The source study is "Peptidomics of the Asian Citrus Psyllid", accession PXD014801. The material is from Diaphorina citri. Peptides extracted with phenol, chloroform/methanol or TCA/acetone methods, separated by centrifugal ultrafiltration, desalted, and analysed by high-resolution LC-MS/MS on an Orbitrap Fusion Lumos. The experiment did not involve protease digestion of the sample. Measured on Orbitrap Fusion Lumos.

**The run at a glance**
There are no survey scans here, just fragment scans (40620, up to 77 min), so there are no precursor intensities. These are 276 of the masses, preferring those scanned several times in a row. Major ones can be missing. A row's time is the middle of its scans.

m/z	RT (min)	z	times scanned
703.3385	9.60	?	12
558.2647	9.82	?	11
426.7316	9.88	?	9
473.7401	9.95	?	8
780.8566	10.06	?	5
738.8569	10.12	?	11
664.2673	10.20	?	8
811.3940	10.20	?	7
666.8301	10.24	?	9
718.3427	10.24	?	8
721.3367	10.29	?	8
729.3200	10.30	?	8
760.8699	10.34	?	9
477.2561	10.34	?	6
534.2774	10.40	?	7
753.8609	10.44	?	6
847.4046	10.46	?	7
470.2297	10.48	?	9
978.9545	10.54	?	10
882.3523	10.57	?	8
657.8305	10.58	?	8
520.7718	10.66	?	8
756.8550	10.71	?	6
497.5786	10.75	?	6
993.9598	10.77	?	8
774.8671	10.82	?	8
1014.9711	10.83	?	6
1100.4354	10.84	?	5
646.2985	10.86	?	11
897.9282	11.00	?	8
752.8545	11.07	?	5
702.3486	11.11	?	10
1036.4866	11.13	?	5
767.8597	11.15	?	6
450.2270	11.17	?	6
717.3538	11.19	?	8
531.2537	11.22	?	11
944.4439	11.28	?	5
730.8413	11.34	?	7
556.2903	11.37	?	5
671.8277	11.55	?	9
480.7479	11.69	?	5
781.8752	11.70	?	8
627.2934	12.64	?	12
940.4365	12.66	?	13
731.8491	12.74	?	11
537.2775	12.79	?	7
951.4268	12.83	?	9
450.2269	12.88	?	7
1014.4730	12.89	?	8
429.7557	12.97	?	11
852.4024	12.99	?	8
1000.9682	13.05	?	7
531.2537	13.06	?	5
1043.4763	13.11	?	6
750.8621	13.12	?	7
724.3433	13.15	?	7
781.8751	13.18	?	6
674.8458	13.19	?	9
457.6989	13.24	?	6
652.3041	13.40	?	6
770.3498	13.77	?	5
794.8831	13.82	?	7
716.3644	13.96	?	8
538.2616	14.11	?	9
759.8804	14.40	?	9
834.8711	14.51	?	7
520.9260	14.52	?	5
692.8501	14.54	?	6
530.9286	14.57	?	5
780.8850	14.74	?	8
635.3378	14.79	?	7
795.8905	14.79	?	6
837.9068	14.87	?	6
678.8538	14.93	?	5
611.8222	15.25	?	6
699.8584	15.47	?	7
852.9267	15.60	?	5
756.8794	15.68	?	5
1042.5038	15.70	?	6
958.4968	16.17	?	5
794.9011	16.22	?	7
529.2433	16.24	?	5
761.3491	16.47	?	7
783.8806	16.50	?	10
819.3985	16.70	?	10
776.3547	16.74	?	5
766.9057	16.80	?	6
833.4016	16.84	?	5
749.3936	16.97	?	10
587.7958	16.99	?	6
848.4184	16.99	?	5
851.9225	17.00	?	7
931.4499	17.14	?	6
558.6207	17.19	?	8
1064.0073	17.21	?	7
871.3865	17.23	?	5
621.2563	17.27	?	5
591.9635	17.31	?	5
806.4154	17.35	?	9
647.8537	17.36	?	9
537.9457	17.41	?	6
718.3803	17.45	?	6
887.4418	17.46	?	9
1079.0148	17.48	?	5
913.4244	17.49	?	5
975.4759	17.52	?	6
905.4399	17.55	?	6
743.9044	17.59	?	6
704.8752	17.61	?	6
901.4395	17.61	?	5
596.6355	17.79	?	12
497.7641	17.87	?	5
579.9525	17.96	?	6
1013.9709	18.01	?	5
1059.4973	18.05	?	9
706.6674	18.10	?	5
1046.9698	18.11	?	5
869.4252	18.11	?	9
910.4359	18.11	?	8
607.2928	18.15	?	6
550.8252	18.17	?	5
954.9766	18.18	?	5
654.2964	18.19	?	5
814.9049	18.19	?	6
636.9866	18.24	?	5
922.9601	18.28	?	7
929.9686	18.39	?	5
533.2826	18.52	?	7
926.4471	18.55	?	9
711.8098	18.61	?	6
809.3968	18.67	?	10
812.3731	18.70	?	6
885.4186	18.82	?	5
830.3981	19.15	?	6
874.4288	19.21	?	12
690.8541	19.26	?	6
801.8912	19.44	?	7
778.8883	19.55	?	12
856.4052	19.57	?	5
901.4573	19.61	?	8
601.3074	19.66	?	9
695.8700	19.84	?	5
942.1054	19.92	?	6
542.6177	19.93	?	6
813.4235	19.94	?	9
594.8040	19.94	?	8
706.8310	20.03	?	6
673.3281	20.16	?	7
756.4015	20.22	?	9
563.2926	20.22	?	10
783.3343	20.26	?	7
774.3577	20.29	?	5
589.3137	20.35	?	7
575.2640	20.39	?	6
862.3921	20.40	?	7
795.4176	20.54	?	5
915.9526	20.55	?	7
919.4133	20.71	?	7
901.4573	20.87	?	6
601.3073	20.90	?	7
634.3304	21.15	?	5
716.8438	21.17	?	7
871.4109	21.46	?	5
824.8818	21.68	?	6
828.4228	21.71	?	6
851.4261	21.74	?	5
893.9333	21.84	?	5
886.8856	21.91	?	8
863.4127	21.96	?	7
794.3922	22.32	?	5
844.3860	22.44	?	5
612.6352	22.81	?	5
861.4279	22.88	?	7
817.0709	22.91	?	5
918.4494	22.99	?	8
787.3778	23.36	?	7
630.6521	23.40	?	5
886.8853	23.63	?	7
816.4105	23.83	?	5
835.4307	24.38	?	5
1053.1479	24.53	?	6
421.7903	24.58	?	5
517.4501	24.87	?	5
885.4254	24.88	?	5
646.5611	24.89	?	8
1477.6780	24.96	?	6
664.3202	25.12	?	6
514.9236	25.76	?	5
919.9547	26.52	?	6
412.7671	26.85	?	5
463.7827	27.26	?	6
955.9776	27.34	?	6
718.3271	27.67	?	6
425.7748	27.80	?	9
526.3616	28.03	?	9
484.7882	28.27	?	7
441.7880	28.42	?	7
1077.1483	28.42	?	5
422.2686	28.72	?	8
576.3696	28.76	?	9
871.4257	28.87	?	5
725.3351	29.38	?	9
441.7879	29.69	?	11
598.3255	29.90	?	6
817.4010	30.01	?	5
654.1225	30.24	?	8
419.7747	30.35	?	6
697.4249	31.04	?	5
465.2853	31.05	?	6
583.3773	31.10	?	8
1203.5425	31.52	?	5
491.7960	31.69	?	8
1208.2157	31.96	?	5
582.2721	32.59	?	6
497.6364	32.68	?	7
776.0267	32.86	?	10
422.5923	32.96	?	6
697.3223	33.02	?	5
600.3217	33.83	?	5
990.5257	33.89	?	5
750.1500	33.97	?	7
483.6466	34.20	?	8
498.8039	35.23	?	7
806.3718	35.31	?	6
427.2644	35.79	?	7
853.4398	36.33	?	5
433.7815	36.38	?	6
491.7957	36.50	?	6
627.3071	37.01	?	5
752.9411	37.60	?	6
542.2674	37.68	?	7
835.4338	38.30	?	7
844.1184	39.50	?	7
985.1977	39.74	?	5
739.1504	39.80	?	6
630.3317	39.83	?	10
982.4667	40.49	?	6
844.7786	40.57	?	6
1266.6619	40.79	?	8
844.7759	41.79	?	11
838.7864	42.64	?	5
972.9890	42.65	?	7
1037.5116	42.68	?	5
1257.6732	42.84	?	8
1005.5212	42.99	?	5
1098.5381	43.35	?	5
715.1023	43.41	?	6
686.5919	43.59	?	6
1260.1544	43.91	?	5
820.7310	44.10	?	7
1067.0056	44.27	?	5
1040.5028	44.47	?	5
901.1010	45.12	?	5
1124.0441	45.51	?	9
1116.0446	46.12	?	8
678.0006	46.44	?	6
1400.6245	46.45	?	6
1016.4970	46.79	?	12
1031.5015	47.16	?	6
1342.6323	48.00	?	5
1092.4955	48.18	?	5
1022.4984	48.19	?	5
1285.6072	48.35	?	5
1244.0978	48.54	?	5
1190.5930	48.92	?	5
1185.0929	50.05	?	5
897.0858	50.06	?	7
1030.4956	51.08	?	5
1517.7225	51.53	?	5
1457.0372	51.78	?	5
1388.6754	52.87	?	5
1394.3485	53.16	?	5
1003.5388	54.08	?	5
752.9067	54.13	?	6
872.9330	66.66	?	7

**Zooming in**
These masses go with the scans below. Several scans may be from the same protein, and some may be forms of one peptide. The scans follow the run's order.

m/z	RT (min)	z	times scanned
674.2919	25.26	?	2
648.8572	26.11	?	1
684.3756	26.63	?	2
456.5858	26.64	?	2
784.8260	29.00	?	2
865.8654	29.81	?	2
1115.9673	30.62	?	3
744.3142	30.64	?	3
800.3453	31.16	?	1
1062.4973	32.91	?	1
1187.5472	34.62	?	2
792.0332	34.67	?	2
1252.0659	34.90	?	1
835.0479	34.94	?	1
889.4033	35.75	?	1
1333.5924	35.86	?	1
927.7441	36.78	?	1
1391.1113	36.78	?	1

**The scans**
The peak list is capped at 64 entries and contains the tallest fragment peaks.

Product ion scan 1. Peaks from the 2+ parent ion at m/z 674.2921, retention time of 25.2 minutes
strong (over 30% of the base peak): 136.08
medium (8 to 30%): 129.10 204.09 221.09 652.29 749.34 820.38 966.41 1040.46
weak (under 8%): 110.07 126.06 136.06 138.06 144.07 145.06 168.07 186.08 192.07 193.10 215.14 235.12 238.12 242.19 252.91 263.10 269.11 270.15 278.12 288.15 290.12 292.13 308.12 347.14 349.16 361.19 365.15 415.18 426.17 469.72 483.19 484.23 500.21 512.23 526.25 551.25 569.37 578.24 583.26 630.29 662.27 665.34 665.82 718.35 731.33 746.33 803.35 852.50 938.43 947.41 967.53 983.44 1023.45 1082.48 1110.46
First choice: SGYGYAPHGGYYG-[-0.9840], probability 99%
Source protein: RNA-binding protein 14-like (LOC103514029, A0A3Q0J847)
Fragment annotation:
| m/z | ion |
|---|---|
| 110.07 | imm H |
| 136.08 | imm Y |
| 145.06 | b2 |
| 193.10 | internal-GY-CO |
| 221.09 | internal-GY |
| 235.12 | internal-PH |
| 238.12 | y2 |
| 278.12 | internal-GYG |
| 290.12 | b3-H2O |
| 308.12 | b3 |
| 347.14 | b4-H2O |
| 349.16 | internal-PHGG |
| 365.15 | b4 |
| 512.23 | internal-PHGGY |
| 652.29 | y6 |
| 749.34 | y7 |
| 820.38 | y8 |
| 947.41 | b10 |
| 983.44 | y9 |
| 1040.46 | y10 |
| 1110.46 | b11 |

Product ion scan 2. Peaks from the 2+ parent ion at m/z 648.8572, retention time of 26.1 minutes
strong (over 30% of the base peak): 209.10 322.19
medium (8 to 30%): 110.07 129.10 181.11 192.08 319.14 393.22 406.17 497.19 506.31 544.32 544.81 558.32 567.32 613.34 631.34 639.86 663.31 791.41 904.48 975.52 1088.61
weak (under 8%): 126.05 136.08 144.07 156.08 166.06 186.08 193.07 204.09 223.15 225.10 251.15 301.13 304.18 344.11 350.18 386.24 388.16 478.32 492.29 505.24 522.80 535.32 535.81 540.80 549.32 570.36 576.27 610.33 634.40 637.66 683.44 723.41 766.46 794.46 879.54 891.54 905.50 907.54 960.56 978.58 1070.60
First choice: AHLALKSAVSHY, probability 99%
Source protein: RNA-binding protein 14-like (LOC103514029, A0A3Q0J847)
Fragment annotation:
| m/z | ion |
|---|---|
| 110.07 | imm H |
| 136.08 | imm Y |
| 181.11 | a2 |
| 209.10 | b2 |
| 223.15 | internal-HL-CO |
| 225.10 | internal-SH |
| 251.15 | internal-HL |
| 301.13 | y2-H2O |
| 304.18 | b3-H2O |
| 319.14 | y2 |
| 322.19 | b3 |
| 386.24 | internal-KSAV |
| 388.16 | y3-H2O |
| 393.22 | b4 |
| 406.17 | y3 |
| 478.32 | a5 |
| 505.24 | y4 |
| 506.31 | b5 |
| 544.81 | y10^2 |
| 549.32 | b11-H2O^2 |
| 558.32 | b11^2 |
| 576.27 | y5 |
| 613.34 | y11^2 |
| 634.40 | b6 |
| 639.86 | prec-H2O^2 |
| 663.31 | y6 |
| 791.41 | y7 |
| 891.54 | b9 |
| 904.48 | y8 |
| 960.56 | b10-H2O |
| 975.52 | y9 |
| 978.58 | b10 |
| 1070.60 | y10-H2O |
| 1088.61 | y10 |

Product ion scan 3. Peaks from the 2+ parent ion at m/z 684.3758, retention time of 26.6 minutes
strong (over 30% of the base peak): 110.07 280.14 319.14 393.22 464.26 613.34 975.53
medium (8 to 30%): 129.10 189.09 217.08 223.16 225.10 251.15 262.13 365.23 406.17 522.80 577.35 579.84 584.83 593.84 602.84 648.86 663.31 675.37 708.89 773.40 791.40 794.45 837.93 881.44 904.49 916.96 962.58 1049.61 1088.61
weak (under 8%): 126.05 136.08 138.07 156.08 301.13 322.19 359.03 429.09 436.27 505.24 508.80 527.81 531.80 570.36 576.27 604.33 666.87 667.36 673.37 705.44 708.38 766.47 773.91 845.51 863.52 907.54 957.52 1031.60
Relative to scan 2, the neutral mass is about 71.04 Da heavier. The peaks in common include that scan's y4, y5, y6, y7, y8, y9, y10 and y11^2. Moved by the same mass: scan 2's b2 to 280.14 (b3 here), b3 to 393.22 (b4 here), b4 to 464.26 (b5 here), b5 to 577.35 (b6 here), b6 to 705.44 (b7 here).
First choice: AAHLALKSAVSHY, probability 99%
Source protein: RNA-binding protein 14-like (LOC103514029, A0A3Q0J847)
Fragment annotation:
| m/z | ion |
|---|---|
| 110.07 | imm H |
| 136.08 | imm Y |
| 223.16 | internal-HL-CO |
| 225.10 | internal-SH |
| 251.15 | internal-HL |
| 262.13 | b3-H2O |
| 280.14 | b3 |
| 301.13 | y2-H2O |
| 319.14 | y2 |
| 322.19 | internal-AHL |
| 365.23 | a4 |
| 393.22 | b4 |
| 406.17 | y3 |
| 436.27 | a5 |
| 464.26 | b5 |
| 505.24 | y4 |
| 576.27 | y5 |
| 577.35 | b6 |
| 584.83 | b12-H2O^2 |
| 593.84 | b12^2 |
| 604.33 | y11-H2O^2 |
| 613.34 | y11^2 |
| 648.86 | y12^2 |
| 663.31 | y6 |
| 675.37 | prec-H2O^2 |
| 705.44 | b7 |
| 791.40 | y7 |
| 845.51 | b9-H2O |
| 863.52 | b9 |
| 904.49 | y8 |
| 957.52 | y9-H2O |
| 962.58 | b10 |
| 975.53 | y9 |
| 1031.60 | b11-H2O |
| 1049.61 | b11 |
| 1088.61 | y10 |

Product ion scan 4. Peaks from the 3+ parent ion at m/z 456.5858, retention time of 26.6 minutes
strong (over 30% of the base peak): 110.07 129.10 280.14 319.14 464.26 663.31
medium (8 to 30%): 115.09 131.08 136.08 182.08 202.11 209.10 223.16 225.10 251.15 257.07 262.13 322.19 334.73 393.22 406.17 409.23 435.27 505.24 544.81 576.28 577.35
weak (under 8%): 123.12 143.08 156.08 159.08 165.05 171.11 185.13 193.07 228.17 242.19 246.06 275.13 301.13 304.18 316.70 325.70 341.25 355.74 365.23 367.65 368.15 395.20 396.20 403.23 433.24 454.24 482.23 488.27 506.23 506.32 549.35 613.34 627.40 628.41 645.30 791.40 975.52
Same neutral mass as scan 3, in a different charge state and at about the same time. The peaks in common include scan 3's y2, y3, y4, y5, y6, y7, y9 and y11^2.
First choice: AAHLALKSAVSHY, probability 99%
Source protein: RNA-binding protein 14-like (LOC103514029, A0A3Q0J847)
Fragment annotation:
| m/z | ion |
|---|---|
| 110.07 | imm H |
| 115.09 | a2 |
| 131.08 | internal-SA-CO |
| 136.08 | imm Y |
| 143.08 | b2 |
| 159.08 | internal-SA |
| 171.11 | internal-AV |
| 182.08 | y1 |
| 185.13 | internal-LA |
| 209.10 | internal-AH |
| 223.16 | internal-HL-CO |
| 225.10 | internal-SH |
| 242.19 | internal-LK |
| 251.15 | internal-HL |
| 262.13 | b3-H2O |
| 280.14 | b3 |
| 301.13 | y2-H2O |
| 319.14 | y2 |
| 322.19 | internal-AHL |
| 365.23 | a4 |
| 393.22 | b4 |
| 395.20 | internal-AVSH |
| 396.20 | y7^2 |
| 406.17 | y3 |
| 409.23 | y11^3 |
| 435.27 | internal-HLAL |
| 464.26 | b5 |
| 488.27 | y9^2 |
| 505.24 | y4 |
| 544.81 | y10^2 |
| 576.28 | y5 |
| 613.34 | y11^2 |
| 645.30 | y6-H2O |
| 663.31 | y6 |
| 791.40 | y7 |
| 975.52 | y9 |

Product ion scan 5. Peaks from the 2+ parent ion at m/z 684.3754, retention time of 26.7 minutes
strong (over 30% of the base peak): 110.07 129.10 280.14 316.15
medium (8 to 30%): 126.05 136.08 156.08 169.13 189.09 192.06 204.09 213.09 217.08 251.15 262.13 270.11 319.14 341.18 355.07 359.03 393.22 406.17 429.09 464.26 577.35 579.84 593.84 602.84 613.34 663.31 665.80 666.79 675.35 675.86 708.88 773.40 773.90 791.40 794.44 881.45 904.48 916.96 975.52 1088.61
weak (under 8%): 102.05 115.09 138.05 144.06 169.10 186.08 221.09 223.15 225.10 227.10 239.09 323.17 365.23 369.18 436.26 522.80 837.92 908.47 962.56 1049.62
The same neutral mass as scan 4, at another charge and at about the same time. Recurring here: that scan's b4, b5, y2, y3, y6, y7, y9 and y11^2.
First choice: AAHLALKSAVSHY, probability 99%
Source protein: RNA-binding protein 14-like (LOC103514029, A0A3Q0J847)
Fragment annotation:
| m/z | ion |
|---|---|
| 110.07 | imm H |
| 115.09 | a2 |
| 136.08 | imm Y |
| 223.15 | internal-HL-CO |
| 225.10 | internal-SH |
| 251.15 | internal-HL |
| 262.13 | b3-H2O |
| 280.14 | b3 |
| 319.14 | y2 |
| 365.23 | a4 |
| 393.22 | b4 |
| 406.17 | y3 |
| 436.26 | a5 |
| 464.26 | b5 |
| 577.35 | b6 |
| 593.84 | b12^2 |
| 613.34 | y11^2 |
| 663.31 | y6 |
| 675.86 | prec-NH3^2 |
| 773.40 | y7-H2O |
| 791.40 | y7 |
| 904.48 | y8 |
| 975.52 | y9 |
| 1049.62 | b11 |
| 1088.61 | y10 |

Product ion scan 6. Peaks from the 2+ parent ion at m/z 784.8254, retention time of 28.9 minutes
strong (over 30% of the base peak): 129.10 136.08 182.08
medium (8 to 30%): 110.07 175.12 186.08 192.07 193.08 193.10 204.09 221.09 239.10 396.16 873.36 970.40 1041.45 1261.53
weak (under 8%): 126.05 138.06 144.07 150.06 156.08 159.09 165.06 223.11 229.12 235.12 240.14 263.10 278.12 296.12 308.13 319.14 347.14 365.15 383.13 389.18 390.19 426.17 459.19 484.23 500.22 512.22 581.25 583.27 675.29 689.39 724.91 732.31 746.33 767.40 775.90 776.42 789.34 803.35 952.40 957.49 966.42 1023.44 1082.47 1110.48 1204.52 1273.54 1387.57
Against scan 1, this peptide measures about 221.07 Da heavier. Shared peaks include that scan's b3, b4 and b11. Shifted by that mass: scan 1's y2 to 459.19 (y4 here), y6 to 873.36 (y8 here), y7 to 970.40 (y9 here), y8 to 1041.45 (y10 here), y9 to 1204.52 (y11 here).
First choice: SGYGYAPHGGYYGGY, probability 99%
Source protein: RNA-binding protein 14-like (LOC103514029, A0A3Q0J847)
Fragment annotation:
| m/z | ion |
|---|---|
| 110.07 | imm H |
| 136.08 | imm Y |
| 182.08 | y1 |
| 221.09 | y2-H2O |
| 235.12 | internal-PH |
| 239.10 | y2 |
| 278.12 | y3-H2O |
| 296.12 | y3 |
| 308.13 | b3 |
| 347.14 | b4-H2O |
| 365.15 | b4 |
| 389.18 | internal-GYAP |
| 459.19 | y4 |
| 581.25 | b6-H2O |
| 675.29 | internal-PHGGYY |
| 873.36 | y8 |
| 970.40 | y9 |
| 1041.45 | y10 |
| 1082.47 | a11 |
| 1110.48 | b11 |
| 1204.52 | y11 |
| 1261.53 | y12 |
| 1273.54 | b12 |
| 1387.57 | b14 |

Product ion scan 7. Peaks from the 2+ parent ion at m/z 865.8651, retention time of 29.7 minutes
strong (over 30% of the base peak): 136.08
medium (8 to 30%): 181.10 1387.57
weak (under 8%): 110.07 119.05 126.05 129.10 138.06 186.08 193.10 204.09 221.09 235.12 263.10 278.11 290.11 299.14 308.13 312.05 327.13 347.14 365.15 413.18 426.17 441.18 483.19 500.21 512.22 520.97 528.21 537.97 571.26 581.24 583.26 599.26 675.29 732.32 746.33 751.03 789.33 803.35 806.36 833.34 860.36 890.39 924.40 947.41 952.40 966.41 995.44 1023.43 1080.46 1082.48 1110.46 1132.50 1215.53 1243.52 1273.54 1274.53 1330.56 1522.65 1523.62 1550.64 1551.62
Relative to scan 1, this peptide measures about 383.15 Da heavier. The peaks in common include scan 1's b3, b4, b10 and b11. Shifted by that mass: scan 1's b2 to 528.21 (b5 here), y7 to 1132.50 (y10 here).
First choice: SGYGYAPHGGYYGGYY-[-0.9840], probability 99%
Source protein: RNA-binding protein 14-like (LOC103514029, A0A3Q0J847)
Fragment annotation:
| m/z | ion |
|---|---|
| 110.07 | imm H |
| 136.08 | imm Y |
| 181.10 | y1 |
| 193.10 | internal-GY-CO |
| 221.09 | internal-GY |
| 278.11 | internal-GYG |
| 290.11 | b3-H2O |
| 308.13 | b3 |
| 327.13 | internal-YY |
| 347.14 | b4-H2O |
| 365.15 | b4 |
| 441.18 | internal-GYGY |
| 500.21 | a5 |
| 512.22 | internal-PHGGY |
| 528.21 | b5 |
| 571.26 | a6 |
| 581.24 | b6-H2O |
| 599.26 | b6 |
| 833.34 | b8 |
| 890.39 | b9 |
| 947.41 | b10 |
| 1110.46 | b11 |
| 1132.50 | y10 |
| 1273.54 | b12 |
| 1330.56 | b13 |
| 1387.57 | b14 |
| 1522.65 | a15 |
| 1550.64 | b15 |

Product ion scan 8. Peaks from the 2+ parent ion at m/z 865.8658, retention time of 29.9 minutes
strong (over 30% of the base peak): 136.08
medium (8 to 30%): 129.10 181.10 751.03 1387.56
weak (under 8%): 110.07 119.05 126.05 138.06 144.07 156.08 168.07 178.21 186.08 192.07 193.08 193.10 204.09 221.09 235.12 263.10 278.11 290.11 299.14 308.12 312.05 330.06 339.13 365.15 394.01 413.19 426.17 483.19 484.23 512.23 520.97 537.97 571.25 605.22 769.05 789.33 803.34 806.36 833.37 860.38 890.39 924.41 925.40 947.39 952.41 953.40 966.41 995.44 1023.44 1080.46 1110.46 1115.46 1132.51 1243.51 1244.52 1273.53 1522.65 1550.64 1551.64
Same precursor as scan 7 and at about the same time. Recurring here: that scan's b9, b10, b11, b12, b14, b15, y1 and y10.
First choice: SGYGYAPHGGYYGGYY-[-0.9840], probability 99%
Source protein: RNA-binding protein 14-like (LOC103514029, A0A3Q0J847)
Fragment annotation:
| m/z | ion |
|---|---|
| 110.07 | imm H |
| 136.08 | imm Y |
| 181.10 | y1 |
| 193.10 | internal-GY-CO |
| 221.09 | internal-GY |
| 235.12 | internal-PH |
| 278.11 | internal-GYG |
| 290.11 | b3-H2O |
| 308.12 | b3 |
| 365.15 | b4 |
| 512.23 | internal-PHGGY |
| 833.37 | b8 |
| 890.39 | b9 |
| 947.39 | b10 |
| 1110.46 | b11 |
| 1132.51 | y10 |
| 1273.53 | b12 |
| 1387.56 | b14 |
| 1522.65 | a15 |
| 1550.64 | b15 |
| 1551.64 | b15 iso1 |

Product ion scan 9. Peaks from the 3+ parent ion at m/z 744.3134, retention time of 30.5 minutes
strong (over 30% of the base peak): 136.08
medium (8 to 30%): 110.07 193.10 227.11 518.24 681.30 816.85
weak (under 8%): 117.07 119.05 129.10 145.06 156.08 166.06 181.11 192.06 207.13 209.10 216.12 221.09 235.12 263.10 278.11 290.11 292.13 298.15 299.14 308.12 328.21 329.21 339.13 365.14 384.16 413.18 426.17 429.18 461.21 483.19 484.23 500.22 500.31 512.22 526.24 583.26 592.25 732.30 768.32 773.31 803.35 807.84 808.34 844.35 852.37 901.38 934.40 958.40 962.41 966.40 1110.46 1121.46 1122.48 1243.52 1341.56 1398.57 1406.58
Against scan 6, the neutral mass is about 662.28 Da heavier. The peaks in common include scan 6's b3, b4 and b11. Shifted by that mass: scan 6's y1 to 844.35 (y7 here), y2 to 901.38 (y8 here), y3 to 958.40 (y9 here), y4 to 1121.46 (y10 here).
First choice: SGYGYAPHGGYYGGYYGYAHA, probability 99%
Source protein: RNA-binding protein 14-like (LOC103514029, A0A3Q0J847)
Fragment annotation:
| m/z | ion |
|---|---|
| 110.07 | imm H |
| 117.07 | a2 |
| 136.08 | imm Y |
| 145.06 | b2 |
| 193.10 | internal-GY-CO |
| 207.13 | internal-PH-CO |
| 209.10 | y2-H2O |
| 221.09 | internal-GY |
| 227.11 | y2 |
| 235.12 | internal-PH |
| 278.11 | internal-GYG |
| 290.11 | b3-H2O |
| 292.13 | internal-GYA |
| 298.15 | y3 |
| 308.12 | b3 |
| 365.14 | b4 |
| 384.16 | internal-YGY |
| 461.21 | y4 |
| 512.22 | internal-PHGGY |
| 518.24 | y5 |
| 681.30 | y6 |
| 768.32 | y14^2 |
| 816.85 | y15^2 |
| 844.35 | y7 |
| 852.37 | y16^2 |
| 901.38 | y8 |
| 958.40 | y9 |
| 962.41 | y18^2 |
| 1110.46 | b11 |
| 1121.46 | y10 |
| 1341.56 | y12 |
| 1398.57 | y13 |

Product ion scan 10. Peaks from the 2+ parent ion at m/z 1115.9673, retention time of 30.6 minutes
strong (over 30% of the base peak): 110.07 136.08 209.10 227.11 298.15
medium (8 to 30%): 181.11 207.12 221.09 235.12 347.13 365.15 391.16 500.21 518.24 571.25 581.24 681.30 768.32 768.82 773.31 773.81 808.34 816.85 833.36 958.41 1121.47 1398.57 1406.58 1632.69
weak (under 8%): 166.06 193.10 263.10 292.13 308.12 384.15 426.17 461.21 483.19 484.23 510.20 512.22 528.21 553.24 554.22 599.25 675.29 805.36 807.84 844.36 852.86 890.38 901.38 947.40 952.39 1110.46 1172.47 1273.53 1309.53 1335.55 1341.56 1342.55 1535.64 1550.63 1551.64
The same neutral mass as scan 9, in a different charge state and at about the same time. Recurring here: scan 9's y7, y8, y9, y10, y12, y13, y14^2 and y15^2.
First choice: SGYGYAPHGGYYGGYYGYAHA, probability 99%
Source protein: RNA-binding protein 14-like (LOC103514029, A0A3Q0J847)
Fragment annotation:
| m/z | ion |
|---|---|
| 110.07 | imm H |
| 136.08 | imm Y |
| 193.10 | internal-GY-CO |
| 207.12 | internal-PH-CO |
| 209.10 | y2-H2O |
| 221.09 | internal-GY |
| 227.11 | y2 |
| 235.12 | internal-PH |
| 298.15 | y3 |
| 308.12 | b3 |
| 347.13 | b4-H2O |
| 365.15 | b4 |
| 384.15 | internal-YGY |
| 461.21 | y4 |
| 500.21 | a5 |
| 510.20 | b5-H2O |
| 512.22 | internal-PHGGY |
| 518.24 | y5 |
| 528.21 | b5 |
| 571.25 | a6 |
| 581.24 | b6-H2O |
| 599.25 | b6 |
| 675.29 | internal-PHGGYY |
| 681.30 | y6 |
| 768.32 | y14^2 |
| 768.82 | y14^2 iso1 |
| 805.36 | a8 |
| 816.85 | y15^2 |
| 833.36 | b8 |
| 844.36 | y7 |
| 890.38 | b9 |
| 901.38 | y8 |
| 947.40 | b10 |
| 958.41 | y9 |
| 1110.46 | b11 |
| 1121.47 | y10 |
| 1273.53 | b12 |
| 1341.56 | y12 |
| 1398.57 | y13 |
| 1535.64 | y14 |
| 1550.63 | b15 |
| 1551.64 | b15 iso1 |
| 1632.69 | y15 |

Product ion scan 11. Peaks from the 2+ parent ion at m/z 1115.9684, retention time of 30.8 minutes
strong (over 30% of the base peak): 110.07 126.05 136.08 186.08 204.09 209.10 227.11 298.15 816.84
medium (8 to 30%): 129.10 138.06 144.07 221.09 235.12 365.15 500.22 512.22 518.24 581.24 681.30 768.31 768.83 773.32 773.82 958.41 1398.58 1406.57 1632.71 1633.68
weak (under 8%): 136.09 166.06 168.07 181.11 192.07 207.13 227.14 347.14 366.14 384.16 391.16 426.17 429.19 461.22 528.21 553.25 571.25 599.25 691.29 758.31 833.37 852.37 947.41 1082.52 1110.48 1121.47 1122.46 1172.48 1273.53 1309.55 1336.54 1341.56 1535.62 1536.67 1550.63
The same precursor as scan 10 and at about the same time. Recurring here: scan 10's y9, y10, y12, y13, y14, y14^2, y15 and y15^2.
First choice: SGYGYAPHGGYYGGYYGYAHA, probability 99%
Source protein: RNA-binding protein 14-like (LOC103514029, A0A3Q0J847)
Fragment annotation:
| m/z | ion |
|---|---|
| 110.07 | imm H |
| 136.08 | imm Y |
| 207.13 | internal-PH-CO |
| 209.10 | y2-H2O |
| 221.09 | internal-GY |
| 227.11 | y2 |
| 235.12 | internal-PH |
| 298.15 | y3 |
| 347.14 | b4-H2O |
| 365.15 | b4 |
| 384.16 | internal-YGY |
| 429.19 | internal-GYAH |
| 461.22 | y4 |
| 500.22 | a5 |
| 512.22 | internal-PHGGY |
| 518.24 | y5 |
| 528.21 | b5 |
| 571.25 | a6 |
| 581.24 | b6-H2O |
| 599.25 | b6 |
| 681.30 | y6 |
| 768.31 | y14^2 |
| 816.84 | y15^2 |
| 833.37 | b8 |
| 852.37 | y16^2 |
| 947.41 | b10 |
| 958.41 | y9 |
| 1110.48 | b11 |
| 1121.47 | y10 |
| 1273.53 | b12 |
| 1341.56 | y12 |
| 1398.58 | y13 |
| 1535.62 | y14 |
| 1550.63 | b15 |
| 1632.71 | y15 |

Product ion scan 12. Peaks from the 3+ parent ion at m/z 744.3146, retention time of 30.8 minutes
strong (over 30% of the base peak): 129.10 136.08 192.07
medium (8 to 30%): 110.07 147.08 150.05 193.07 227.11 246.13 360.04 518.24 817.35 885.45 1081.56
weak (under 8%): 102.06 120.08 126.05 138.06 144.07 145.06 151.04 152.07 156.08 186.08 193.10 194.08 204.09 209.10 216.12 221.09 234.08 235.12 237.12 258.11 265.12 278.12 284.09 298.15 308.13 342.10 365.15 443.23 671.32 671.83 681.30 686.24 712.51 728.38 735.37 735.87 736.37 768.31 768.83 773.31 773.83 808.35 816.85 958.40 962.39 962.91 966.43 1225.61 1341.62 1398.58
Same neutral mass as scan 11, at another charge and at about the same time. The peaks in common include that scan's y2, y3, y5, y6, y9, y13, y14^2 and y15^2.
First choice: SGYGYAPHGGYYGGYYGYAHA, probability 99%
Source protein: RNA-binding protein 14-like (LOC103514029, A0A3Q0J847)
Fragment annotation:
| m/z | ion |
|---|---|
| 110.07 | imm H |
| 136.08 | imm Y |
| 145.06 | b2 |
| 209.10 | y2-H2O |
| 227.11 | y2 |
| 278.12 | internal-GYG |
| 298.15 | y3 |
| 308.13 | b3 |
| 365.15 | b4 |
| 518.24 | y5 |
| 681.30 | y6 |
| 768.31 | y14^2 |
| 816.85 | y15^2 |
| 817.35 | y15^2 iso1 |
| 958.40 | y9 |
| 1398.58 | y13 |

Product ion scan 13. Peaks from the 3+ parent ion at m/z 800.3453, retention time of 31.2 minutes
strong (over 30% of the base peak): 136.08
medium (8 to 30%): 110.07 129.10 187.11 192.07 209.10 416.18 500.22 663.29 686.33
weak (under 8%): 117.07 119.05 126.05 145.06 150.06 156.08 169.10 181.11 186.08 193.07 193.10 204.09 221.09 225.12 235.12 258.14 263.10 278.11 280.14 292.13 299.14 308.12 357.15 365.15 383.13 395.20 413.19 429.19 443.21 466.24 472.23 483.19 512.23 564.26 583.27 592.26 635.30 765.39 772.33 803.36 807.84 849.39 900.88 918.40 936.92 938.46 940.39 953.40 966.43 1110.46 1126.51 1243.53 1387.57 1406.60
Compared with scan 11, this peptide measures about 168.09 Da heavier. Recurring here: that scan's b4 and b11. Moved by the same mass: scan 11's y2 to 395.20 (y4 here), y3 to 466.24 (y5 here), y5 to 686.33 (y7 here), y6 to 849.39 (y8 here).
First choice: SGYGYAPHGGYYGGYYGYAHAPA, probability 99%
Source protein: RNA-binding protein 14-like (LOC103514029, A0A3Q0J847)
Fragment annotation:
| m/z | ion |
|---|---|
| 110.07 | imm H |
| 117.07 | a2 |
| 136.08 | imm Y |
| 145.06 | b2 |
| 169.10 | y2-H2O |
| 181.11 | internal-AH-CO |
| 187.11 | y2 |
| 193.10 | internal-GY-CO |
| 209.10 | internal-AH |
| 221.09 | internal-GY |
| 235.12 | internal-PH |
| 258.14 | y3 |
| 278.11 | internal-GYG |
| 280.14 | internal-AHA |
| 308.12 | b3 |
| 365.15 | b4 |
| 395.20 | y4 |
| 429.19 | internal-GYAH |
| 443.21 | internal-YAHA |
| 466.24 | y5 |
| 686.33 | y7 |
| 849.39 | y8 |
| 1110.46 | b11 |
| 1387.57 | b14 |

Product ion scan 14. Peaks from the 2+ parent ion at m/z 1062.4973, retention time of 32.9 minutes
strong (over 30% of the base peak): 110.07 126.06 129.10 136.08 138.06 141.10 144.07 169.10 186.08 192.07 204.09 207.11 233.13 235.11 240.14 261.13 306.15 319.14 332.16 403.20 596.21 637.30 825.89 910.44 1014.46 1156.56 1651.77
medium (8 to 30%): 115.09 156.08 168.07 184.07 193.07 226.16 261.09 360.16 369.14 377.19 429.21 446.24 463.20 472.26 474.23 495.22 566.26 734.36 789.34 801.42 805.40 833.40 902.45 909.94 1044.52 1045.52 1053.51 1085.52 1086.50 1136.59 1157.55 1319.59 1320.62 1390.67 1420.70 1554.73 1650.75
First choice: AYAPAPYAYAAPKYYGSHY, probability 99%
Source protein: RNA-binding protein 14-like (LOC103514029, A0A3Q0J847)
Fragment annotation:
| m/z | ion |
|---|---|
| 110.07 | imm H |
| 136.08 | imm Y |
| 207.11 | a2 |
| 235.11 | b2 |
| 240.14 | internal-APA |
| 306.15 | b3 |
| 319.14 | y2 |
| 332.16 | internal-YAP |
| 403.20 | b4 |
| 429.21 | internal-PAPY |
| 446.24 | a5 |
| 463.20 | y4 |
| 474.23 | b5 |
| 566.26 | internal-PYAYA |
| 637.30 | internal-PYAYAA |
| 734.36 | b7 |
| 789.34 | y6 |
| 805.40 | b8 |
| 825.89 | y14^2 |
| 909.94 | y16^2 |
| 1014.46 | y8 |
| 1053.51 | prec-H2O^2 |
| 1085.52 | y9 |
| 1156.56 | y10 |
| 1319.59 | y11 |
| 1390.67 | y12 |
| 1650.75 | y14 |

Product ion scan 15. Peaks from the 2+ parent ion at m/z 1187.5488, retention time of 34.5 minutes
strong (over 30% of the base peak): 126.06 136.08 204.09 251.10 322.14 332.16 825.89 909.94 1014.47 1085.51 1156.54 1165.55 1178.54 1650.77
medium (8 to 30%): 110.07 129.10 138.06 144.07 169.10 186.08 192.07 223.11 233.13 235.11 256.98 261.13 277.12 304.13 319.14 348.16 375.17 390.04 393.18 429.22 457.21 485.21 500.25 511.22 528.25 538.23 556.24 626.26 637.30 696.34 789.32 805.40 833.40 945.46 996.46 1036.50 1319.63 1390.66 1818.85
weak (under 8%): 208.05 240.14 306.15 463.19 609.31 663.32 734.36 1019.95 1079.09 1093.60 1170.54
Relative to scan 14, the neutral mass is about 250.10 Da heavier. Recurring here: scan 14's y6, y8, y9, y10, y12, y14, y14^2 and y16^2. Moved by the same mass: that scan's b2 to 485.21 (b4 here), b3 to 556.24 (b5 here).
First choice: SYAYAPAPYAYAAPKYYGSHY, probability 99%
Source protein: RNA-binding protein 14-like (LOC103514029, A0A3Q0J847)
Fragment annotation:
| m/z | ion |
|---|---|
| 110.07 | imm H |
| 136.08 | imm Y |
| 169.10 | internal-AP |
| 223.11 | a2 |
| 233.13 | internal-PY-CO |
| 235.11 | internal-YA |
| 240.14 | internal-APA |
| 251.10 | b2 |
| 261.13 | internal-PY |
| 304.13 | b3-H2O |
| 306.15 | internal-AYA |
| 319.14 | y2 |
| 322.14 | b3 |
| 332.16 | internal-YAP |
| 429.22 | internal-PAPY |
| 457.21 | a4 |
| 463.19 | y4 |
| 485.21 | b4 |
| 500.25 | internal-PAPYA |
| 528.25 | a5 |
| 538.23 | b5-H2O |
| 556.24 | b5 |
| 626.26 | y5 |
| 637.30 | internal-PYAYAA |
| 696.34 | internal-PKYYGS |
| 789.32 | y6 |
| 825.89 | y14^2 |
| 909.94 | y16^2 |
| 945.46 | y17^2 |
| 996.46 | y8-H2O |
| 1014.47 | y8 |
| 1085.51 | y9 |
| 1156.54 | y10 |
| 1178.54 | prec-H2O^2 |
| 1319.63 | y11 |
| 1390.66 | y12 |
| 1650.77 | y14 |
| 1818.85 | y16 |

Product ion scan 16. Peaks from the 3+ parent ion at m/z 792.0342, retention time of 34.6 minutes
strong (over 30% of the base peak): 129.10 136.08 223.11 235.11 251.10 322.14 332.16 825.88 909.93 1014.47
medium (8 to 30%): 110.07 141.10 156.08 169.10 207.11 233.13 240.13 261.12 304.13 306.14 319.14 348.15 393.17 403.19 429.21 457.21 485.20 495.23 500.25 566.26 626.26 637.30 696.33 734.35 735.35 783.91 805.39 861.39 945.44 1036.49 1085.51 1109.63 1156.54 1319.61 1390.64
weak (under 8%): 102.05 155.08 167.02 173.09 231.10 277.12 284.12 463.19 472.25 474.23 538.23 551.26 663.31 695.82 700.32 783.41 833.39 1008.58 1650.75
Same neutral mass as scan 15, in a different charge state and at about the same time. The peaks in common include that scan's y9, y10, y11, y12, y14, y14^2, y16^2 and y17^2.
First choice: SYAYAPAPYAYAAPKYYGSHY, probability 99%
Source protein: RNA-binding protein 14-like (LOC103514029, A0A3Q0J847)
Fragment annotation:
| m/z | ion |
|---|---|
| 110.07 | imm H |
| 136.08 | imm Y |
| 141.10 | internal-AP-CO |
| 169.10 | internal-AP |
| 207.11 | internal-YA-CO |
| 223.11 | a2 |
| 233.13 | internal-PY-CO |
| 235.11 | internal-YA |
| 240.13 | internal-APA |
| 251.10 | b2 |
| 261.12 | internal-PY |
| 304.13 | b3-H2O |
| 306.14 | internal-AYA |
| 319.14 | y2 |
| 322.14 | b3 |
| 332.16 | internal-YAP |
| 403.19 | internal-AYAP |
| 429.21 | internal-PAPY |
| 457.21 | a4 |
| 463.19 | y4 |
| 485.20 | b4 |
| 495.23 | internal-PYAY |
| 500.25 | internal-PAPYA |
| 538.23 | b5-H2O |
| 566.26 | internal-PYAYA |
| 626.26 | y5 |
| 637.30 | internal-PYAYAA |
| 663.31 | internal-PAPYAY |
| 695.82 | y12^2 |
| 696.33 | internal-PKYYGS |
| 825.88 | y14^2 |
| 861.39 | y15^2 |
| 909.93 | y16^2 |
| 945.44 | y17^2 |
| 1014.47 | y8 |
| 1085.51 | y9 |
| 1156.54 | y10 |
| 1319.61 | y11 |
| 1390.64 | y12 |
| 1650.75 | y14 |

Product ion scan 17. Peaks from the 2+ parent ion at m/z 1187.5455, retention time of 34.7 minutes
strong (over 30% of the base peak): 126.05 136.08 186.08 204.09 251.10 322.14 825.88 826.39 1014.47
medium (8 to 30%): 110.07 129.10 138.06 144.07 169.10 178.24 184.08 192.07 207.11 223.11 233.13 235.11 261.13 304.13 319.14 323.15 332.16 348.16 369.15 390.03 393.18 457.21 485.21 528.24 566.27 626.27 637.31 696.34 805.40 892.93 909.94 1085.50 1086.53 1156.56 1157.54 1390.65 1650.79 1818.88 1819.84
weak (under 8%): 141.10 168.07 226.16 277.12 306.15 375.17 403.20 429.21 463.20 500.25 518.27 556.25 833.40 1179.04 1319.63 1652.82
The same neutral mass as scan 16, in a different charge state and at about the same time. Recurring here: scan 16's y8, y9, y10, y11, y12, y14, y14^2 and y16^2.
First choice: SYAYAPAPYAYAAPKYYGSHY, probability 99%
Source protein: RNA-binding protein 14-like (LOC103514029, A0A3Q0J847)
Fragment annotation:
| m/z | ion |
|---|---|
| 110.07 | imm H |
| 136.08 | imm Y |
| 141.10 | internal-AP-CO |
| 169.10 | internal-AP |
| 207.11 | internal-YA-CO |
| 223.11 | a2 |
| 226.16 | internal-PK |
| 233.13 | internal-PY-CO |
| 235.11 | internal-YA |
| 251.10 | b2 |
| 261.13 | internal-PY |
| 304.13 | b3-H2O |
| 306.15 | internal-AYA |
| 319.14 | y2 |
| 322.14 | b3 |
| 403.20 | internal-AYAP |
| 463.20 | y4 |
| 485.21 | b4 |
| 500.25 | internal-PAPYA |
| 556.25 | b5 |
| 566.27 | internal-PYAYA |
| 626.27 | y5 |
| 637.31 | internal-PYAYAA |
| 696.34 | internal-PKYYGS |
| 825.88 | y14^2 |
| 909.94 | y16^2 |
| 1014.47 | y8 |
| 1085.50 | y9 |
| 1156.56 | y10 |
| 1179.04 | prec-NH3^2 |
| 1319.63 | y11 |
| 1390.65 | y12 |
| 1650.79 | y14 |
| 1818.88 | y16 |

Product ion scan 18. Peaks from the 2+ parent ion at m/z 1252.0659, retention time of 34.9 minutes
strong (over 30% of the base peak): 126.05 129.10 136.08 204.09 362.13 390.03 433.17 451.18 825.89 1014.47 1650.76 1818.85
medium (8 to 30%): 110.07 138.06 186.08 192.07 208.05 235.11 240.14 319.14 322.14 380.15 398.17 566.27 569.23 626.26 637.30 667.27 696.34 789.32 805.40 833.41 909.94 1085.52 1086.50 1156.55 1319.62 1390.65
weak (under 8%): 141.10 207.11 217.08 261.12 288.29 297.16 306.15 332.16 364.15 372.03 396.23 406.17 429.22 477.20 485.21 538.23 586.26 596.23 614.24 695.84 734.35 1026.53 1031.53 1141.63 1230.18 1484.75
Compared with scan 15, this peptide measures about 129.03 Da heavier. Recurring here: scan 15's y9, y10, y11, y12, y14, y14^2, y16 and y16^2. Shifted by that mass: that scan's b2 to 380.15 (b3 here), b3 to 451.18 (b4 here), b4 to 614.24 (b5 here).
First choice: ESYAYAPAPYAYAAPKYYGSHY, probability 99%
Source protein: RNA-binding protein 14-like (LOC103514029, A0A3Q0J847)
Fragment annotation:
| m/z | ion |
|---|---|
| 110.07 | imm H |
| 136.08 | imm Y |
| 207.11 | internal-YA-CO |
| 217.08 | b2 |
| 235.11 | internal-YA |
| 240.14 | internal-APA |
| 261.12 | internal-PY |
| 306.15 | internal-AYA |
| 319.14 | y2 |
| 322.14 | internal-SYA |
| 332.16 | internal-YAP |
| 362.13 | b3-H2O |
| 380.15 | b3 |
| 398.17 | internal-YAY |
| 406.17 | y3 |
| 429.22 | internal-PAPY |
| 433.17 | b4-H2O |
| 451.18 | b4 |
| 566.27 | internal-PYAYA |
| 596.23 | b5-H2O |
| 614.24 | b5 |
| 626.26 | y5 |
| 637.30 | internal-PYAYAA |
| 667.27 | b6-H2O |
| 695.84 | y12^2 |
| 696.34 | internal-PKYYGS |
| 789.32 | y6 |
| 825.89 | y14^2 |
| 909.94 | y16^2 |
| 1014.47 | y8 |
| 1085.52 | y9 |
| 1156.55 | y10 |
| 1319.62 | y11 |
| 1390.65 | y12 |
| 1650.76 | y14 |
| 1818.85 | y16 |

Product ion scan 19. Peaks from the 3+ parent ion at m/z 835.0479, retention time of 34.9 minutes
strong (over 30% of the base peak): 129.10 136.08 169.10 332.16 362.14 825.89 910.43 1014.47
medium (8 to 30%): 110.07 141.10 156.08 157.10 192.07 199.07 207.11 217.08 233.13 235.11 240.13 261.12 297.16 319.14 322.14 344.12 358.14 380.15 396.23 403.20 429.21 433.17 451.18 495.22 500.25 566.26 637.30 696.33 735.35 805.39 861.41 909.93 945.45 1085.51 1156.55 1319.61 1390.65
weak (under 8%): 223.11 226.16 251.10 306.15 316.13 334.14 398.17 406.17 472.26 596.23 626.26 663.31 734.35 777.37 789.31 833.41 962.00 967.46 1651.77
The same neutral mass as scan 18, in a different charge state and at about the same time. Recurring here: scan 18's y5, y8, y9, y10, y11, y12, y14^2 and y16^2.
First choice: ESYAYAPAPYAYAAPKYYGSHY, probability 99%
Source protein: RNA-binding protein 14-like (LOC103514029, A0A3Q0J847)
Fragment annotation:
| m/z | ion |
|---|---|
| 110.07 | imm H |
| 136.08 | imm Y |
| 141.10 | internal-AP-CO |
| 169.10 | internal-AP |
| 199.07 | b2-H2O |
| 207.11 | internal-YA-CO |
| 217.08 | b2 |
| 223.11 | internal-SY-CO |
| 226.16 | internal-PK |
| 233.13 | internal-PY-CO |
| 235.11 | internal-YA |
| 240.13 | internal-APA |
| 251.10 | internal-SY |
| 261.12 | internal-PY |
| 306.15 | internal-AYA |
| 319.14 | y2 |
| 322.14 | internal-SYA |
| 332.16 | internal-YAP |
| 362.14 | b3-H2O |
| 380.15 | b3 |
| 398.17 | internal-YAY |
| 403.20 | internal-AYAP |
| 406.17 | y3 |
| 429.21 | internal-PAPY |
| 433.17 | b4-H2O |
| 451.18 | b4 |
| 495.22 | internal-PYAY |
| 500.25 | internal-PAPYA |
| 566.26 | internal-PYAYA |
| 596.23 | b5-H2O |
| 626.26 | y5 |
| 637.30 | internal-PYAYAA |
| 663.31 | internal-PAPYAY |
| 696.33 | internal-PKYYGS |
| 825.89 | y14^2 |
| 861.41 | y15^2 |
| 909.93 | y16^2 |
| 910.43 | y16^2 iso1 |
| 945.45 | y17^2 |
| 1014.47 | y8 |
| 1085.51 | y9 |
| 1156.55 | y10 |
| 1319.61 | y11 |
| 1390.65 | y12 |

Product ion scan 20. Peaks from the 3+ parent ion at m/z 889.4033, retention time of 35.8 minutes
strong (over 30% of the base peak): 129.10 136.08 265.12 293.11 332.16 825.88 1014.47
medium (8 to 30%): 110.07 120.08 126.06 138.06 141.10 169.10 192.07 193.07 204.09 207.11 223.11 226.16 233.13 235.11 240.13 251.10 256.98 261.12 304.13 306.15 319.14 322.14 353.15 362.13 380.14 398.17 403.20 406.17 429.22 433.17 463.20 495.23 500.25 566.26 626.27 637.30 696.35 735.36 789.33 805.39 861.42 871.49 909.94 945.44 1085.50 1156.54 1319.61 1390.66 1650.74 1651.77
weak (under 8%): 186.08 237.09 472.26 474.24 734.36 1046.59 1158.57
Compared with scan 19, this peptide measures about 163.07 Da heavier. The peaks in common include scan 19's y9, y10, y11, y12, y14^2, y15^2, y16^2 and y17^2. Shifted by that mass: scan 19's b2 to 380.14 (b3 here).
First choice: YESYAYAPAPYAYAAPKYYGSHY, probability 99%
Source protein: RNA-binding protein 14-like (LOC103514029, A0A3Q0J847)
Fragment annotation:
| m/z | ion |
|---|---|
| 110.07 | imm H |
| 136.08 | imm Y |
| 141.10 | internal-AP-CO |
| 169.10 | internal-AP |
| 207.11 | internal-YA-CO |
| 223.11 | internal-SY-CO |
| 226.16 | internal-PK |
| 233.13 | internal-PY-CO |
| 235.11 | internal-YA |
| 240.13 | internal-APA |
| 251.10 | internal-SY |
| 261.12 | internal-PY |
| 265.12 | a2 |
| 293.11 | b2 |
| 304.13 | internal-SYA-H2O |
| 306.15 | internal-AYA |
| 319.14 | y2 |
| 322.14 | internal-SYA |
| 332.16 | internal-YAP |
| 362.13 | b3-H2O |
| 380.14 | b3 |
| 398.17 | internal-YAY |
| 403.20 | internal-AYAP |
| 406.17 | y3 |
| 463.20 | y4 |
| 500.25 | internal-PAPYA |
| 566.26 | internal-PYAYA |
| 626.27 | y5 |
| 637.30 | internal-PYAYAA |
| 789.33 | y6 |
| 825.88 | y14^2 |
| 861.42 | y15^2 |
| 909.94 | y16^2 |
| 945.44 | y17^2 |
| 1014.47 | y8 |
| 1085.50 | y9 |
| 1156.54 | y10 |
| 1319.61 | y11 |
| 1390.66 | y12 |
| 1650.74 | y14 |

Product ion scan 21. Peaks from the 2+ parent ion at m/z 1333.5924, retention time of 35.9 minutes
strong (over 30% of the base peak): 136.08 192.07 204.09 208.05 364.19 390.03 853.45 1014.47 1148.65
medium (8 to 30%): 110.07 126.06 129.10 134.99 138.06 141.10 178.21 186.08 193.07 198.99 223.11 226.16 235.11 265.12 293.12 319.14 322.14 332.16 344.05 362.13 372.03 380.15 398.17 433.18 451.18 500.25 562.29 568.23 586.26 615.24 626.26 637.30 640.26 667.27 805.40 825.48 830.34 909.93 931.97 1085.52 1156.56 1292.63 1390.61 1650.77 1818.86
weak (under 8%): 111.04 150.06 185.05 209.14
Same neutral mass as scan 20, at another charge and at about the same time. Recurring here: scan 20's b3, y2, y5, y8, y9, y10, y14 and y16^2.
First choice: YESYAYAPAPYAYAAPKYYGSHY, probability 85% or something else, probability 15%
Source protein: RNA-binding protein 14-like (LOC103514029, A0A3Q0J847)
Fragment annotation:
| m/z | ion |
|---|---|
| 110.07 | imm H |
| 136.08 | imm Y |
| 265.12 | a2 |
| 293.12 | b2 |
| 319.14 | y2 |
| 322.14 | internal-SYA |
| 332.16 | internal-YAP |
| 362.13 | b3-H2O |
| 380.15 | b3 |
| 398.17 | internal-YAY |
| 451.18 | internal-ESYA |
| 500.25 | internal-PAPYA |
| 626.26 | y5 |
| 637.30 | internal-PYAYAA |
| 830.34 | b7-H2O |
| 909.93 | y16^2 |
| 1014.47 | y8 |
| 1085.52 | y9 |
| 1156.56 | y10 |
| 1650.77 | y14 |
| 1818.86 | y16 |

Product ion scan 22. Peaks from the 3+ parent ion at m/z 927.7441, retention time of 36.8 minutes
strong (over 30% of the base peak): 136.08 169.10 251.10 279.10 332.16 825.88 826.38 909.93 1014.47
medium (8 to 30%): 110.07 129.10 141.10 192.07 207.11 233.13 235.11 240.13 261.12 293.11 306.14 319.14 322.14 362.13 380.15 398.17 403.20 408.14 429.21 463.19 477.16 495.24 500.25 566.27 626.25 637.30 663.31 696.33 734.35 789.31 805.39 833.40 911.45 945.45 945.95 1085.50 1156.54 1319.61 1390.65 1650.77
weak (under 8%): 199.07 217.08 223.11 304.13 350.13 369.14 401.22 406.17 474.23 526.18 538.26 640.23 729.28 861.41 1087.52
Compared with scan 20, this peptide measures about 115.02 Da heavier. Shared peaks include scan 20's y10, y11, y12, y14, y14^2, y15^2, y16^2 and y17^2. Shifted by that mass: scan 20's b2 to 408.14 (b3 here).
First choice: DYESYAYAPAPYAYAAPKYYGSHY, probability 99%
Source protein: RNA-binding protein 14-like (LOC103514029, A0A3Q0J847)
Fragment annotation:
| m/z | ion |
|---|---|
| 110.07 | imm H |
| 136.08 | imm Y |
| 141.10 | internal-AP-CO |
| 169.10 | internal-AP |
| 199.07 | internal-ES-H2O |
| 207.11 | internal-YA-CO |
| 217.08 | internal-ES |
| 233.13 | internal-PY-CO |
| 235.11 | internal-YA |
| 240.13 | internal-APA |
| 251.10 | a2 |
| 261.12 | internal-PY |
| 279.10 | b2 |
| 293.11 | internal-YE |
| 304.13 | internal-SYA-H2O |
| 306.14 | internal-AYA |
| 319.14 | y2 |
| 322.14 | internal-SYA |
| 332.16 | internal-YAP |
| 380.15 | a3 |
| 398.17 | internal-YAY |
| 403.20 | internal-AYAP |
| 406.17 | y3 |
| 408.14 | b3 |
| 429.21 | internal-PAPY |
| 463.19 | y4 |
| 477.16 | b4-H2O |
| 500.25 | internal-PAPYA |
| 626.25 | y5 |
| 637.30 | internal-PYAYAA |
| 640.23 | b5-H2O |
| 663.31 | internal-PAPYAY |
| 696.33 | internal-PKYYGS |
| 729.28 | b6 |
| 789.31 | y6 |
| 825.88 | y14^2 |
| 826.38 | y14^2 iso1 |
| 861.41 | y15^2 |
| 909.93 | y16^2 |
| 945.45 | y17^2 |
| 945.95 | y17^2 iso1 |
| 1014.47 | y8 |
| 1085.50 | y9 |
| 1156.54 | y10 |
| 1319.61 | y11 |
| 1390.65 | y12 |
| 1650.77 | y14 |

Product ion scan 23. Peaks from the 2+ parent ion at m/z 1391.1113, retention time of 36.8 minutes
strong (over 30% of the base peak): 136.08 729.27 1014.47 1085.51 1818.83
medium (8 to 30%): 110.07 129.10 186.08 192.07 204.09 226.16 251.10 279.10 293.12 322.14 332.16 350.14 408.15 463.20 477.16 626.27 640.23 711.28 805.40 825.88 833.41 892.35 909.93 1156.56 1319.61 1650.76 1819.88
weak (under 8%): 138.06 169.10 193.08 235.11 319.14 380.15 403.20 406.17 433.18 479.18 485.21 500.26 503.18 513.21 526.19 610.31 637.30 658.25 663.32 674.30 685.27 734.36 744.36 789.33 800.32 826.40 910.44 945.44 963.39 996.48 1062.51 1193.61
The same neutral mass as scan 22, in a different charge state and at about the same time. Shared peaks include scan 22's y8, y9, y10, y11, y14, y14^2, y16^2 and y17^2.
First choice: DYESYAYAPAPYAYAAPKYYGSHY, probability 99%
Source protein: RNA-binding protein 14-like (LOC103514029, A0A3Q0J847)
Fragment annotation:
| m/z | ion |
|---|---|
| 110.07 | imm H |
| 136.08 | imm Y |
| 169.10 | internal-AP |
| 226.16 | internal-PK |
| 235.11 | internal-YA |
| 251.10 | a2 |
| 279.10 | b2 |
| 293.12 | internal-YE |
| 319.14 | y2 |
| 322.14 | internal-SYA |
| 332.16 | internal-YAP |
| 380.15 | a3 |
| 403.20 | internal-AYAP |
| 406.17 | y3 |
| 408.15 | b3 |
| 463.20 | y4 |
| 477.16 | b4-H2O |
| 485.21 | internal-SYAY |
| 500.26 | internal-PAPYA |
| 626.27 | y5 |
| 637.30 | internal-PYAYAA |
| 640.23 | b5-H2O |
| 658.25 | b5 |
| 663.32 | internal-PAPYAY |
| 711.28 | b6-H2O |
| 729.27 | b6 |
| 789.33 | y6 |
| 825.88 | y14^2 |
| 892.35 | b7 |
| 909.93 | y16^2 |
| 945.44 | y17^2 |
| 963.39 | b8 |
| 996.48 | y8-H2O |
| 1014.47 | y8 |
| 1062.51 | y19^2 |
| 1085.51 | y9 |
| 1156.56 | y10 |
| 1319.61 | y11 |
| 1650.76 | y14 |
| 1818.83 | y16 |

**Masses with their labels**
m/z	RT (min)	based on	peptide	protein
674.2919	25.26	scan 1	SGYGYAPHGGYYG-[-0.9840]	RNA-binding protein 14-like (A0A3Q0J847)
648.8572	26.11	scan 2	AHLALKSAVSHY	RNA-binding protein 14-like (A0A3Q0J847)
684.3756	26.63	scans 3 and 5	AAHLALKSAVSHY	RNA-binding protein 14-like (A0A3Q0J847)
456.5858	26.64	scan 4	AAHLALKSAVSHY	RNA-binding protein 14-like (A0A3Q0J847)
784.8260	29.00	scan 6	SGYGYAPHGGYYGGY	RNA-binding protein 14-like (A0A3Q0J847)
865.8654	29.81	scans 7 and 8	SGYGYAPHGGYYGGYY-[-0.9840]	RNA-binding protein 14-like (A0A3Q0J847)
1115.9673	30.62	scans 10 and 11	SGYGYAPHGGYYGGYYGYAHA	RNA-binding protein 14-like (A0A3Q0J847)
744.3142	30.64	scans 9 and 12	SGYGYAPHGGYYGGYYGYAHA	RNA-binding protein 14-like (A0A3Q0J847)
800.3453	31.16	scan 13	SGYGYAPHGGYYGGYYGYAHAPA	RNA-binding protein 14-like (A0A3Q0J847)
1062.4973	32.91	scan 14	AYAPAPYAYAAPKYYGSHY	RNA-binding protein 14-like (A0A3Q0J847)
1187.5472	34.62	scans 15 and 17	SYAYAPAPYAYAAPKYYGSHY	RNA-binding protein 14-like (A0A3Q0J847)
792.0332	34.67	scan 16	SYAYAPAPYAYAAPKYYGSHY	RNA-binding protein 14-like (A0A3Q0J847)
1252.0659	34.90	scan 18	ESYAYAPAPYAYAAPKYYGSHY	RNA-binding protein 14-like (A0A3Q0J847)
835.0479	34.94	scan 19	ESYAYAPAPYAYAAPKYYGSHY	RNA-binding protein 14-like (A0A3Q0J847)
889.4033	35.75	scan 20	YESYAYAPAPYAYAAPKYYGSHY	RNA-binding protein 14-like (A0A3Q0J847)
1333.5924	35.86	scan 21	YESYAYAPAPYAYAAPKYYGSHY	RNA-binding protein 14-like (A0A3Q0J847)
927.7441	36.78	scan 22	DYESYAYAPAPYAYAAPKYYGSHY	RNA-binding protein 14-like (A0A3Q0J847)
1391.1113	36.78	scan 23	DYESYAYAPAPYAYAAPKYYGSHY	RNA-binding protein 14-like (A0A3Q0J847)

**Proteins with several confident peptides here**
- Scans 1, 2, 3, 4, 5, 6, 7, 8, 9, 10, 11, 12, 13, 14, 15, 16, 17, 18, 19, 20, 21, 22 and 23: 12 peptides of RNA-binding protein 14-like (LOC103514029, A0A3Q0J847). These scans cover residues 193-205, 220-242 and 544-567 of its 567 residues.